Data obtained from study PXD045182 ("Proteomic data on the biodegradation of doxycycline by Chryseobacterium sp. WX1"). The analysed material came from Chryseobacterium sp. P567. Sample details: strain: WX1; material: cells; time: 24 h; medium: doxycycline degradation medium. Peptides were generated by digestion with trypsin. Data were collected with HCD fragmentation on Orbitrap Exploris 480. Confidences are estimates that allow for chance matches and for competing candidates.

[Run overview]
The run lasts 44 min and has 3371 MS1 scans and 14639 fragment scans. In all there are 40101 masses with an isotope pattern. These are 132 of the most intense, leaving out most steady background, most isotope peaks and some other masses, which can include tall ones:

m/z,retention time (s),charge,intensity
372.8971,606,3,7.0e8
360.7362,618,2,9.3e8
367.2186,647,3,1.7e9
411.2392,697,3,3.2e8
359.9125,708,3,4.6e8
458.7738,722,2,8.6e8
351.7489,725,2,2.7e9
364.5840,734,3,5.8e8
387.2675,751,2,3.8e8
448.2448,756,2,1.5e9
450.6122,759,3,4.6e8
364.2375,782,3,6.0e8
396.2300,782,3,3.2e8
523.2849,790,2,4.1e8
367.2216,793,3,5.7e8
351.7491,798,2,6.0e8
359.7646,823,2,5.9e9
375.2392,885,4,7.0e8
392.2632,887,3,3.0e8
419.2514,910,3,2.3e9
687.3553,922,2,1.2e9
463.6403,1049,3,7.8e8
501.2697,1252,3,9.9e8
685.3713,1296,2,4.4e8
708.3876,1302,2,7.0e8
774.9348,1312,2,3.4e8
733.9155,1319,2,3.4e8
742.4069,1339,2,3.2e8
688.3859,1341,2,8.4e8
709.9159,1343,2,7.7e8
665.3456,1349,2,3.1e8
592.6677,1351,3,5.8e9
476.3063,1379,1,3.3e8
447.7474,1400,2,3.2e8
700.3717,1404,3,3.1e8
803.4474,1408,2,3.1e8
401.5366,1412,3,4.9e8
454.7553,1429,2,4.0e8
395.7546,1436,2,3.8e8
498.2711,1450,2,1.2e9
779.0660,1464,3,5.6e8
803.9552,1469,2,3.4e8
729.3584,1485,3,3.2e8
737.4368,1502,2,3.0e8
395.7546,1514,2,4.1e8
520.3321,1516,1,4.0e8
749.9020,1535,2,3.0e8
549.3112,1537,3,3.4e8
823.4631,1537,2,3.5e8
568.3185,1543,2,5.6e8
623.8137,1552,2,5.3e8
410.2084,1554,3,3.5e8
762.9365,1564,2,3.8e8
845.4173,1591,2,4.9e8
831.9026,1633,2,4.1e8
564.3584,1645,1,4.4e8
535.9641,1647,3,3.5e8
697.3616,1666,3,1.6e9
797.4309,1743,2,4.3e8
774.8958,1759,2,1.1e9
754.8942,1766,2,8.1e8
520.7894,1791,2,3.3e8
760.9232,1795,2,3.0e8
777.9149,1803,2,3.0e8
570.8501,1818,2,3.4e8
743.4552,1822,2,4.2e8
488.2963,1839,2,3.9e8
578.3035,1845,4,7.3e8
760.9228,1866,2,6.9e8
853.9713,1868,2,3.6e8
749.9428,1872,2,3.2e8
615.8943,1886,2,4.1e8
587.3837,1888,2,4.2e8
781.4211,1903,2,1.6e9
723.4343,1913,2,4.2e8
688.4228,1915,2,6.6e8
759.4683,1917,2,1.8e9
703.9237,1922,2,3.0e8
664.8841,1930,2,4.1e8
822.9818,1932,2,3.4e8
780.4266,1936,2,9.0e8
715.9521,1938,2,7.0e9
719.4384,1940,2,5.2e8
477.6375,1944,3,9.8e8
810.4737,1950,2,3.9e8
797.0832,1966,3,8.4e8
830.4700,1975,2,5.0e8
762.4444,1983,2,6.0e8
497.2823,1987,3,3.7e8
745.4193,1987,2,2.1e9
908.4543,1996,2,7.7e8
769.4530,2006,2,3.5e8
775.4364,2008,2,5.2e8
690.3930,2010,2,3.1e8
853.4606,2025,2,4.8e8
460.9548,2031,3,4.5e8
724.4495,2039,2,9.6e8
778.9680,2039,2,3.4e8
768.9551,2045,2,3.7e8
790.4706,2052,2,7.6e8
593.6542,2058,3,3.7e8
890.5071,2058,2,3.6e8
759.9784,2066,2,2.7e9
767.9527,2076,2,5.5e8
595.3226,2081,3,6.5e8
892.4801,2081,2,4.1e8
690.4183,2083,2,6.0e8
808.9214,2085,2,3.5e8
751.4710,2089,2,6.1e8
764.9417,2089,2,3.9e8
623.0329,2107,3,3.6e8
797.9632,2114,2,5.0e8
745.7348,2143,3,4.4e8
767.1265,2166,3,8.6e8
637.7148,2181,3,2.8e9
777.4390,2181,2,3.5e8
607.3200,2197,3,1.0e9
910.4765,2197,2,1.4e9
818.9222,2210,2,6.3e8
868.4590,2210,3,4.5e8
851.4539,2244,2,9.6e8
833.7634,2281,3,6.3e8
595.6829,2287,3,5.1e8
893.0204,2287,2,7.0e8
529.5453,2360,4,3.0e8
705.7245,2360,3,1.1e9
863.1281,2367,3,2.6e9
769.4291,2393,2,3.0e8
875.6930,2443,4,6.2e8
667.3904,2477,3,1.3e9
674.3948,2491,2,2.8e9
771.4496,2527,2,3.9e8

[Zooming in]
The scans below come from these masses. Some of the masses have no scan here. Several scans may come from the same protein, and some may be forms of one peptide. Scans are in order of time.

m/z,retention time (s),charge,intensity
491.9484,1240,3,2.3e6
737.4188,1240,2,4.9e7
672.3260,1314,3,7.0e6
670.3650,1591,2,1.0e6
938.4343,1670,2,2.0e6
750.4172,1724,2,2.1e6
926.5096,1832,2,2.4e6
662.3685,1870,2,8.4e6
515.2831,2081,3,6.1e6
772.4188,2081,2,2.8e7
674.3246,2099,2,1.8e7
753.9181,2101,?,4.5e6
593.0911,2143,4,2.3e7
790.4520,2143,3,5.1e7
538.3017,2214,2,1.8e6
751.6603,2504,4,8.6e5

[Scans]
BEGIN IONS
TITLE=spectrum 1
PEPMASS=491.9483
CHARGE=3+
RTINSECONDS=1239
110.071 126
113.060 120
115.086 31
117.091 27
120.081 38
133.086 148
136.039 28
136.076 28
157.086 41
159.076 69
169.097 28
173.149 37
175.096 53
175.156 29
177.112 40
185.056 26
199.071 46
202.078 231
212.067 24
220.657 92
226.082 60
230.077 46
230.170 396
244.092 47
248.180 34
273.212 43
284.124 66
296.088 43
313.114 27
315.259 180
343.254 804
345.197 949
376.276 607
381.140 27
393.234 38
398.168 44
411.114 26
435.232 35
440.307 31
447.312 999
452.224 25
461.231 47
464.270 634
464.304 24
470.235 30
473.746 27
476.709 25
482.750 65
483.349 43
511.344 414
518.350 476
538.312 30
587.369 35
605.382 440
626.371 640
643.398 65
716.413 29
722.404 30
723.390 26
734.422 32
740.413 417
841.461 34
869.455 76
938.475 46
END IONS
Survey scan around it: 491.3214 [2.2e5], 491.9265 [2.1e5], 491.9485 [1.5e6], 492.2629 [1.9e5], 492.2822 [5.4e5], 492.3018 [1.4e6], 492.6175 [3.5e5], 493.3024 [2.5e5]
Candidates, best first:
#1 (+229.16)-IPADNESAAK(+229.16) (prob. 99%)
Protein: Dienelactone hydrolase family protein (EU348_07185, A0A411DKU0, Chryseobacterium indologenes)
Peak identities: 159.076: int SA | 169.097: int PA | 226.082: int NE-H2O | 230.077: int DN | 230.170: cleaved tag | 244.092: int NE | 284.124: int PAD | 315.259: a1 | 343.254: b1 | 376.276: y1 | 398.168: int PADN | 440.307: b2 | 447.312: y2 | 483.349: a3 | 511.344: b3 | 518.350: y3 | 587.369: y4-H2O | 605.382: y4 | 626.371: b4 | 716.413: y5-H2O | 722.404: b5-H2O | 723.390: b5-NH3 | 734.422: y5 | 740.413: b5 | 841.461: a6 | 869.455: b6 | 938.475: b7-H2O

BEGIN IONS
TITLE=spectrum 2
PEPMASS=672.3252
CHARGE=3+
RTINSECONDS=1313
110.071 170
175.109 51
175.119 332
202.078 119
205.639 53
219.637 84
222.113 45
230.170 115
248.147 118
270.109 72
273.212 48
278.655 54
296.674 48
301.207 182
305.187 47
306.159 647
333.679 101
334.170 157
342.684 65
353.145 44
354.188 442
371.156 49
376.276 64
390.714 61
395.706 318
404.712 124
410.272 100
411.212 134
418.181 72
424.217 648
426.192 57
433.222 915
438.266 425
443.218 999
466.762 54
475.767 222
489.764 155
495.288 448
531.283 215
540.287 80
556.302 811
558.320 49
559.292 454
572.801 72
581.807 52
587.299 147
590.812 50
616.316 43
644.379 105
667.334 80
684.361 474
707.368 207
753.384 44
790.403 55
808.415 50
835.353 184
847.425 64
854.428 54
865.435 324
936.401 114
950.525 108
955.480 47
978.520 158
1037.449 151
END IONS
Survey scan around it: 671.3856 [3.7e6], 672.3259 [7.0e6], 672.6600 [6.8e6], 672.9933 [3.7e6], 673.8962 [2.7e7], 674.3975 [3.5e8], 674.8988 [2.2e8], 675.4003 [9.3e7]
Candidates, best first:
#1 (+229.16)-AHGPDTGITTC(+47.98)QLHMR (prob. 90%)
Protein: Succinate dehydrogenase/fumarate reductase iron-sulfur subunit (EU348_02090, A0A411DIA9, Chryseobacterium indologenes)
Peak identities: 110.071: immonium H | 175.119: y1 | 219.637: b2 2+ | 222.113: y3 2+ | 230.170: cleaved tag | 248.147: b3 2+ | 270.109: int GPD | 273.212: a1 | 278.655: y4 2+ | 296.674: b4 2+ | 301.207: b1 | 306.159: y2 | 334.170: y5-NH3 2+ | 342.684: y5 2+ | 354.188: b5 2+ | 371.156: int GPDT | 395.706: b6-H2O 2+ | 404.712: b6 2+ | 410.272: a2 | 418.181: y6 2+ | 424.217: b7-H2O 2+ | 426.192: y3-NH3 | 433.222: b7 2+ | 438.266: b2 | 443.218: y3 | 489.764: b8 2+ | 495.288: b3 | 531.283: b9-H2O 2+ | 540.287: b9 2+ | 556.302: y4 | 581.807: b10-H2O 2+ | 590.812: b10 2+ | 667.334: y5-NH3 | 684.361: y5 | 707.368: b5 | 790.403: b6-H2O | 808.415: b6 | 835.353: y6 | 847.425: b7-H2O | 865.435: b7 | 936.401: y7 | 950.525: a8 | 978.520: b8 | 1037.449: y8

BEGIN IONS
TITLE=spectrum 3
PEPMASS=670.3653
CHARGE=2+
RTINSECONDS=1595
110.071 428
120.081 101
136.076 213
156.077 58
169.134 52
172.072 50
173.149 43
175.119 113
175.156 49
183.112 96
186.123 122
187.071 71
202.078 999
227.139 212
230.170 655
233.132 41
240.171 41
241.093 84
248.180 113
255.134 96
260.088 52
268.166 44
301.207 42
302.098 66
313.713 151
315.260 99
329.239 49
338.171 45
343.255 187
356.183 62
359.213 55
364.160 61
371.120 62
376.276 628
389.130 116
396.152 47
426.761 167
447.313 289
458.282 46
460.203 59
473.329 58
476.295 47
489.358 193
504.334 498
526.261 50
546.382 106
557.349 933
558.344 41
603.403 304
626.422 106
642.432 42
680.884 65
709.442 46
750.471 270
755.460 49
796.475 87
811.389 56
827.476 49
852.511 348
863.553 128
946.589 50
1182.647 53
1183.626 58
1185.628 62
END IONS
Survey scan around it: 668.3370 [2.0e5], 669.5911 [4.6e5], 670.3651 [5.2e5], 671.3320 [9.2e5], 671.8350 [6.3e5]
Candidates, best first:
#1 NGSAM(+15.99)LFVGAK(+229.16) (prob. 99%)
Protein: Succinate dehydrogenase/fumarate reductase iron-sulfur subunit (EU348_02090, A0A411DIA9, Chryseobacterium indologenes)
Peak identities: 120.081: immonium F | 172.072: b2 | 230.170: cleaved tag | 241.093: b3-H2O | 376.276: y1 | 447.313: y2 | 504.334: y3 | 526.261: b6-CH4SO | 603.403: y4 | 750.471: y5 | 863.553: y6 | 946.589: y7-CH4SO

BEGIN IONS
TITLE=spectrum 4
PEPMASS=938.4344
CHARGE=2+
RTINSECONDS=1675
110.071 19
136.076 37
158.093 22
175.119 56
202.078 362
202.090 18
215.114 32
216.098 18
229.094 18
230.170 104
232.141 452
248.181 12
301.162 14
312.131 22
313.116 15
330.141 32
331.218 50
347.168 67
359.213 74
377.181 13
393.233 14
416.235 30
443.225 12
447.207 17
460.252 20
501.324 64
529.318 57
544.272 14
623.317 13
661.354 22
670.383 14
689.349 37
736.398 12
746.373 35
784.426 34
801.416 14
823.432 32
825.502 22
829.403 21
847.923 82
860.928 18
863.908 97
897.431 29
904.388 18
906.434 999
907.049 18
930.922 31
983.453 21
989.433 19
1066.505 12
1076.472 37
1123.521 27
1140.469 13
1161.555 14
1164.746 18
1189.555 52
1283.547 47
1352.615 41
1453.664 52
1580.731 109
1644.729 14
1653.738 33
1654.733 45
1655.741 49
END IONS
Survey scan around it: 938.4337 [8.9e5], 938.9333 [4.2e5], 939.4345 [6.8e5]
Candidates, best first:
#1 (+229.16)-EGIC(+57.02)GM(+15.99)C(+57.02)SLYIN(+0.98)GR (prob. 99%)
Protein: Succinate dehydrogenase/fumarate reductase iron-sulfur subunit (EU348_02090, A0A411DIA9, Chryseobacterium indologenes)
Peak identities: 136.076: immonium Y | 158.093: y1-NH3 | 175.119: y1 | 215.114: y2-NH3 | 230.170: cleaved tag | 232.141: y2 | 330.141: y3-NH3 | 331.218: a1 | 347.168: y3 | 359.213: b1 | 416.235: b2 | 443.225: y4-NH3 | 460.252: y4 | 501.324: a3 | 529.318: b3 | 623.317: y5 | 661.354: a4 | 689.349: b4 | 736.398: y6 | 746.373: b5 | 823.432: y7 | 829.403: b6-CH4SO | 906.434: prec-CH4SO 2+ | 983.453: y8 | 989.433: b7-CH4SO | 1066.505: y9-CH4SO | 1076.472: b8-CH4SO | 1123.521: y10-CH4SO | 1140.469: b8 | 1189.555: b9-CH4SO | 1283.547: y11-CH4SO | 1352.615: b10-CH4SO | 1453.664: y13-CH4SO | 1580.731: b12-CH4SO | 1644.729: b12

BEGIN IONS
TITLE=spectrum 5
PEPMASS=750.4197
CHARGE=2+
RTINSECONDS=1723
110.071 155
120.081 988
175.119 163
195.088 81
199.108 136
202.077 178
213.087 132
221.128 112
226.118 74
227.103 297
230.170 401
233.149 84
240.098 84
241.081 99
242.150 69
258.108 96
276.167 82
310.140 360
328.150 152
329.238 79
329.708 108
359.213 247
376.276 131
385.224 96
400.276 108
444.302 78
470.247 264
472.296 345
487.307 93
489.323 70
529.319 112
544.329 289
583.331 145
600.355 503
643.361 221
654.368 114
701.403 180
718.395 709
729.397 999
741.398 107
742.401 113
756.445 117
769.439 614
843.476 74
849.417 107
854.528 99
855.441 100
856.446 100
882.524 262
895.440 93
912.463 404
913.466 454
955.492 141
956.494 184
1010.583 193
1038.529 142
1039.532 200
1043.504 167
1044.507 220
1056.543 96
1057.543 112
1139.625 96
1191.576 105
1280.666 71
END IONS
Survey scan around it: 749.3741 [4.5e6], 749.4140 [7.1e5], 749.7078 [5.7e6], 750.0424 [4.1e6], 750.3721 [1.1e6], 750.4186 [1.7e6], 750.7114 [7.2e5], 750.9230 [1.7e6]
Candidates, best first:
#1 (+229.16)-VASGPQLQEQTI (prob. 99%)
Protein: Phosphoenolpyruvate carboxykinase (ATP) (pckA, A0A411DR61, Chryseobacterium indologenes)
Peak identities: 230.170: cleaved tag | 233.149: y2 | 329.238: b1 | 400.276: b2 | 487.307: b3 | 544.329: b4 | 769.439: b6 | 854.528: a7 | 882.524: b7 | 1010.583: b8 | 1139.625: b9

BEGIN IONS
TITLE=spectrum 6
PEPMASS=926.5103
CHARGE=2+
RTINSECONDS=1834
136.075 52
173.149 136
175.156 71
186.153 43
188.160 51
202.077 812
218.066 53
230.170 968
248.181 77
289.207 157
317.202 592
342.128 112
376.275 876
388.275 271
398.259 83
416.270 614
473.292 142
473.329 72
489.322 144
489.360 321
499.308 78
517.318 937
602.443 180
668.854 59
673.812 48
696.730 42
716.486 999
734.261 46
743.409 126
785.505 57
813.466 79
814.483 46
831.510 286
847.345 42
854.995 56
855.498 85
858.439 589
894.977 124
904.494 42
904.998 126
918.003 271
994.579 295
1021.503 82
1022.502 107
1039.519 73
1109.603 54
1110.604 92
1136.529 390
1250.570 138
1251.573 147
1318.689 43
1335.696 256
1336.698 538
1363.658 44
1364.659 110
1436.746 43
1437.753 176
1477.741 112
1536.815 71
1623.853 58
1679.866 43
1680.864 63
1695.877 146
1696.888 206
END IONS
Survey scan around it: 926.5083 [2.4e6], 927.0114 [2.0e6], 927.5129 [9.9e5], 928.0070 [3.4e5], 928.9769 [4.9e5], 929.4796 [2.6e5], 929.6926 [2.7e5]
Candidates, best first:
#1 (+229.16)-SVTPEDYN(+0.98)NLIK(+229.16) (prob. 99%)
Protein: Dienelactone hydrolase family protein (EU348_07185, A0A411DKU0, Chryseobacterium indologenes)
Peak identities: 136.075: immonium Y | 230.170: cleaved tag | 289.207: a1 | 317.202: b1 | 342.128: int PED | 376.275: y1 | 388.275: a2 | 398.259: b2-H2O | 416.270: b2 | 489.322: a3 | 489.360: y2 | 499.308: b3-H2O | 517.318: b3 | 602.443: y3 | 716.486: y4 | 734.261: int PEDYN(+0.98)N | 743.409: b5 | 814.483: y5-NH3 | 831.510: y5 | 858.439: b6 | 918.003: prec-NH3 2+ | 994.579: y6 | 1021.503: b7 | 1109.603: y7 | 1136.529: b8 | 1250.570: b9 | 1251.573: b9 M+1 | 1335.696: y9 | 1363.658: b10 | 1436.746: y10

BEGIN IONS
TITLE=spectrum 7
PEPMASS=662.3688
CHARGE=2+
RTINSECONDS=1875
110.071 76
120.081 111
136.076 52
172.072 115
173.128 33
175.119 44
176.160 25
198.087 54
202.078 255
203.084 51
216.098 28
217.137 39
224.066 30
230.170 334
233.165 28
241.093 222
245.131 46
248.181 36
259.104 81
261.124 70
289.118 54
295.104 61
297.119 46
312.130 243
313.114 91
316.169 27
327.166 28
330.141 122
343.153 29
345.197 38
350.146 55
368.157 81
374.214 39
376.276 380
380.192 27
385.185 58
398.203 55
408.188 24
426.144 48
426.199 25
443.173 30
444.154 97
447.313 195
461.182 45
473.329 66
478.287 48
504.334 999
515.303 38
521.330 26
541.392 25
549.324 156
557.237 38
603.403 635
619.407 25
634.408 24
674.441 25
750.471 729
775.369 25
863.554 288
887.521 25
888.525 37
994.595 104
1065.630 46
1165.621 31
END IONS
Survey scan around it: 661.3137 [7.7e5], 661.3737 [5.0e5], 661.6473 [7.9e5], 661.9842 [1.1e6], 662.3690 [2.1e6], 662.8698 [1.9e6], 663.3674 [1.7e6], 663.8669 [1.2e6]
Compared with scan 3, the neutral mass is about 15.99 Da lighter. The peaks in common include scan 3's b2, y1, y2, y3, y4, y5 and y6.
Candidates, best first:
#1 NGSAMLFVGAK(+229.16) (prob. 99%)
Protein: Succinate dehydrogenase/fumarate reductase iron-sulfur subunit (EU348_02090, A0A411DIA9, Chryseobacterium indologenes)
Peak identities: 120.081: immonium F | 172.072: b2 | 198.087: int GSA-H2O | 203.084: int AM | 216.098: int GSA | 217.137: int ML-CO | 230.170: cleaved tag | 241.093: b3-H2O | 245.131: int ML | 259.104: b3 | 312.130: b4-H2O | 313.114: b4-NH3 | 316.169: int AML | 330.141: b4 | 376.276: y1 | 443.173: b5-H2O | 444.154: b5-NH3 | 447.313: y2 | 461.182: b5 | 504.334: y3 | 557.237: b6-NH3 | 603.403: y4 | 750.471: y5 | 863.554: y6 | 994.595: y7 | 1065.630: y8

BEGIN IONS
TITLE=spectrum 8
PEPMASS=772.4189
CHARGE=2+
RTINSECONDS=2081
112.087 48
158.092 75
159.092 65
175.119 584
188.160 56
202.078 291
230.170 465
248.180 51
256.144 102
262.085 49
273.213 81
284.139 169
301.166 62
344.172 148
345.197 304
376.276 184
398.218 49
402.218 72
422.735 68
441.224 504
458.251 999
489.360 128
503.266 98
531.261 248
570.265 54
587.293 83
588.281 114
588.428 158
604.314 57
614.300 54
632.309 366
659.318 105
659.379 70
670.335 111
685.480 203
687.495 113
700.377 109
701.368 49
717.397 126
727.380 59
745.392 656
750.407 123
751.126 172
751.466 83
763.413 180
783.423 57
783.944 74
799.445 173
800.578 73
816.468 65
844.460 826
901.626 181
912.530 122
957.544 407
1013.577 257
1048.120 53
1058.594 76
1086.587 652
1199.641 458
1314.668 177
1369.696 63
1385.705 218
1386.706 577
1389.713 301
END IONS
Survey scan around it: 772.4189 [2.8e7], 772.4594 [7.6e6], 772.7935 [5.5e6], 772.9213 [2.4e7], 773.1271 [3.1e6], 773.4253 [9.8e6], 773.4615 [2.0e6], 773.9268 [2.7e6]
Candidates, best first:
#1 (+229.16)-DGETIVIEPWR (prob. 99%)
Protein: Succinate dehydrogenase/fumarate reductase iron-sulfur subunit (EU348_02090, A0A411DIA9, Chryseobacterium indologenes)
Peak identities: 112.087: immonium R-NH3 | 158.092: y1-NH3 | 159.092: immonium W | 175.119: y1 | 230.170: cleaved tag | 256.144: int PW-CO | 284.139: int PW | 344.172: y2-NH3 | 345.197: b1 | 402.218: b2 | 441.224: y3-NH3 | 458.251: y3 | 503.266: a3 | 531.261: b3 | 570.265: y4-NH3 | 587.293: y4 | 604.314: a4 | 614.300: b4-H2O | 632.309: b4 | 700.377: y5 | 717.397: a5 | 727.380: b5-H2O | 745.392: b5 | 763.413: prec-H2O 2+ | 799.445: y6 | 816.468: a6 | 844.460: b6 | 912.530: y7 | 957.544: b7 | 1013.577: y8 | 1058.594: a8 | 1086.587: b8 | 1199.641: y10

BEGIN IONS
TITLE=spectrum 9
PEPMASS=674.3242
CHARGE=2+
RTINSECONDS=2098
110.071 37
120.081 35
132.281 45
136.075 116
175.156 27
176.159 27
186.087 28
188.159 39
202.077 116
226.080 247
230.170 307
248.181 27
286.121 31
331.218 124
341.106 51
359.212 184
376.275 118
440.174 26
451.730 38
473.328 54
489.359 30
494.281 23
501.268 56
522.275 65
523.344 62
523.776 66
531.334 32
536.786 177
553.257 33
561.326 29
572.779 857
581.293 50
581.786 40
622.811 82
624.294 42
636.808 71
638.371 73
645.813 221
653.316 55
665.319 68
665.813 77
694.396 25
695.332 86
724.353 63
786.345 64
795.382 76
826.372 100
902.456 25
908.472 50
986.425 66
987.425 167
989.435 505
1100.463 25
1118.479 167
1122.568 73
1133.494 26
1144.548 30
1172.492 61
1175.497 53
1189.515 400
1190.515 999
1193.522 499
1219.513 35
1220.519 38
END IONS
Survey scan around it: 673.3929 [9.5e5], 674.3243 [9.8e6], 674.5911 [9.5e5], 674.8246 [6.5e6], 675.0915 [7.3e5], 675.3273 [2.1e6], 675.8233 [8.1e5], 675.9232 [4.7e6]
Candidates, best first:
#1 (+229.16)-EYMAALVDQG with a sodium ion in place of a proton (+21.982 Da) (unlocalised) (prob. 90%)
Protein: Succinate dehydrogenase/fumarate reductase iron-sulfur subunit (EU348_02090, A0A411DIA9, Chryseobacterium indologenes)
Peak identities: 136.075: immonium Y | 186.087: y2-H2O | 230.170: cleaved tag | 331.218: a1 | 341.106: y3 | 359.212: b1 | 440.174: y4 | 494.281: a2 | 522.275: b2 | 553.257: y5 | 624.294: y6 | 653.316: b3 | 665.319: prec-H2O 2+ | 665.813: prec-NH3 2+ | 695.332: y7 | 724.353: b4 | 795.382: b5 | 826.372: y8 | 908.472: b6 | 989.435: y9 | 1144.548: b8

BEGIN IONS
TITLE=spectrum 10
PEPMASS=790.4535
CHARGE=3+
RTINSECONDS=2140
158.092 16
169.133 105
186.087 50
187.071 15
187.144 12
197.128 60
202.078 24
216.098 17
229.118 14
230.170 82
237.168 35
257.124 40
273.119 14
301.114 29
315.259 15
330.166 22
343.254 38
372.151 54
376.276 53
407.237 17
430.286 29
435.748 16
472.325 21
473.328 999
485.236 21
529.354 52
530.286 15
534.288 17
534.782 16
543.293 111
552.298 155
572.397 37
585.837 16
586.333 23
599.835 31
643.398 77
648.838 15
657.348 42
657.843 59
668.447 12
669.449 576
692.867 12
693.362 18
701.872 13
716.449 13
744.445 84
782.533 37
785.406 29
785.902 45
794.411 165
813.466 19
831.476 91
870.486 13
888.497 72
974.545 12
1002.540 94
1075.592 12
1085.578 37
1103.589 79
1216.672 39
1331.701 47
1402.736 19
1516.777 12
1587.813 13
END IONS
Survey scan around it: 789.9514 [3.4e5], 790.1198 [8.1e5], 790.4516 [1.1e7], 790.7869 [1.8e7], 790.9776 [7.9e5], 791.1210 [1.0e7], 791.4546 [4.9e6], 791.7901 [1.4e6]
Candidates, best first:
#1 (+229.16)-ISVNTSGNTLDANAIPVPK(+229.16) (prob. 99%)
Protein: Succinate dehydrogenase/fumarate reductase iron-sulfur subunit (EU348_02090, A0A411DIA9, Chryseobacterium indologenes)
Peak identities: 158.092: int AN-CO | 169.133: int PV-CO | 186.087: int AN | 187.071: int DA | 197.128: int PV | 216.098: int NT | 229.118: int LD | 230.170: cleaved tag | 237.168: y2 2+ | 257.124: int ANA | 273.119: int GNT | 301.114: int DAN | 315.259: a1 | 330.166: int TLD | 343.254: b1 | 372.151: int DANA | 376.276: y1 | 430.286: b2 | 473.328: y2 | 529.354: b3 | 572.397: y3 | 643.398: b4 | 669.449: y4 | 716.449: a5 | 744.445: b5 | 782.533: y5 | 831.476: b6 | 870.486: b7-H2O | 888.497: b7 | 974.545: a8 | 1002.540: b8 | 1075.592: a9 | 1085.578: b9-H2O | 1103.589: b9 | 1216.672: b10 | 1331.701: b11 | 1402.736: b12 | 1516.777: b13 | 1587.813: b14

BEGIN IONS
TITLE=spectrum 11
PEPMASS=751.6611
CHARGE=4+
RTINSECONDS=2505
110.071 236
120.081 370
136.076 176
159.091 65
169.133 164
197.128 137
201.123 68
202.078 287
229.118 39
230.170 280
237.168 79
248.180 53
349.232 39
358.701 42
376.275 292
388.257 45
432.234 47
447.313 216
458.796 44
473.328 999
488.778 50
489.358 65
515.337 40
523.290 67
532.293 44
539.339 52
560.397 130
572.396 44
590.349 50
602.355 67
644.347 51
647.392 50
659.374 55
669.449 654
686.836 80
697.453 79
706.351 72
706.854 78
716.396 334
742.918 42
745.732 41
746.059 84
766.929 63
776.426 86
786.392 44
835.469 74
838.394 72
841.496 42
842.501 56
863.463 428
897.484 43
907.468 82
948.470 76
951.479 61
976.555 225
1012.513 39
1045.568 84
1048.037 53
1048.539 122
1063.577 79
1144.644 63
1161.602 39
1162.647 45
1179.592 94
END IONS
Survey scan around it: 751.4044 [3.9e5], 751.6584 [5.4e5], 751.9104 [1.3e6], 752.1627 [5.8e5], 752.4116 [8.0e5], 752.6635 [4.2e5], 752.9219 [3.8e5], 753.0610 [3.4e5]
Candidates, best first:
#1 (+229.16)-VMAAGGFISVNTSGNTLDAN(+0.98)AIPVPK(+229.16) (prob. 35%)
#2 (+229.16)-VMAAGGFISVNTSGN(+0.98)TLDANAIPVPK(+229.16) (prob. 35%)
#3 (+229.16)-VMAAGGFISVN(+0.98)TSGNTLDANAIPVPK(+229.16) (prob. 15%)
Protein: Succinate dehydrogenase/fumarate reductase iron-sulfur subunit (EU348_02090, A0A411DIA9, Chryseobacterium indologenes)
Peak identities (top candidate): 120.081: immonium F | 169.133: int PV-CO | 197.128: int PV | 201.123: int IS | 229.118: int LD | 230.170: cleaved tag | 237.168: y2 2+ | 376.275: y1 | 473.328: y2 | 572.396: y3 | 602.355: b4 | 659.374: b5 | 669.449: y4 | 716.396: b6 | 835.469: a7 | 863.463: b7 | 976.555: b8 | 1045.568: b9-H2O | 1063.577: b9 | 1144.644: b10-H2O | 1162.647: b10

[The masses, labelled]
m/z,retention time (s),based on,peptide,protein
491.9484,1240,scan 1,(+229.16)-IPADNESAAK(+229.16),Dienelactone hydrolase family protein (A0A411DKU0)
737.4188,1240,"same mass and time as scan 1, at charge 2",(+229.16)-IPADNESAAK(+229.16),Dienelactone hydrolase family protein (A0A411DKU0)
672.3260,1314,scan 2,(+229.16)-AHGPDTGITTC(+47.98)QLHMR,Succinate dehydrogenase/fumarate reductase iron-sulfur subunit (A0A411DIA9)
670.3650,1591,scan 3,NGSAM(+15.99)LFVGAK(+229.16),Succinate dehydrogenase/fumarate reductase iron-sulfur subunit (A0A411DIA9)
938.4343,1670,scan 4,(+229.16)-EGIC(+57.02)GM(+15.99)C(+57.02)SLYIN(+0.98)GR,Succinate dehydrogenase/fumarate reductase iron-sulfur subunit (A0A411DIA9)
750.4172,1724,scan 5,(+229.16)-VASGPQLQEQTI,pckA
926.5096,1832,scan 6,(+229.16)-SVTPEDYN(+0.98)NLIK(+229.16),Dienelactone hydrolase family protein (A0A411DKU0)
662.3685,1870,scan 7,NGSAMLFVGAK(+229.16),Succinate dehydrogenase/fumarate reductase iron-sulfur subunit (A0A411DIA9)
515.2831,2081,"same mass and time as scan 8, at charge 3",(+229.16)-DGETIVIEPWR,Succinate dehydrogenase/fumarate reductase iron-sulfur subunit (A0A411DIA9)
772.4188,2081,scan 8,(+229.16)-DGETIVIEPWR,Succinate dehydrogenase/fumarate reductase iron-sulfur subunit (A0A411DIA9)
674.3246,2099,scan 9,(+229.16)-EYMAALVDQG + a sodium ion in place of a proton (+21.982 Da) (site open),Succinate dehydrogenase/fumarate reductase iron-sulfur subunit (A0A411DIA9)
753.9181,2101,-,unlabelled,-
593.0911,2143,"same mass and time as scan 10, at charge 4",(+229.16)-ISVNTSGNTLDANAIPVPK(+229.16),Succinate dehydrogenase/fumarate reductase iron-sulfur subunit (A0A411DIA9)
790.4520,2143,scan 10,(+229.16)-ISVNTSGNTLDANAIPVPK(+229.16),Succinate dehydrogenase/fumarate reductase iron-sulfur subunit (A0A411DIA9)
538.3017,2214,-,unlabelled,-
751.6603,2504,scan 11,(+229.16)-VMAAGGFISVNTSGNTLDAN(+0.98)AIPVPK(+229.16) (uncertain),Succinate dehydrogenase/fumarate reductase iron-sulfur subunit (A0A411DIA9)

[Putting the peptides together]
- Scans 1 and 6: 2 peptides of Dienelactone hydrolase family protein (EU348_07185, A0A411DKU0, Chryseobacterium indologenes). These scans cover residues 87-96 and 186-197 of its 247 residues.
- Scans 2, 3, 4, 7, 8, 9, 10 and 11: 7 peptides of Succinate dehydrogenase/fumarate reductase iron-sulfur subunit (EU348_02090, A0A411DIA9, Chryseobacterium indologenes). These scans cover residues 66-95, 99-109, 129-154, 178-188 and 246-255 of its 255 residues.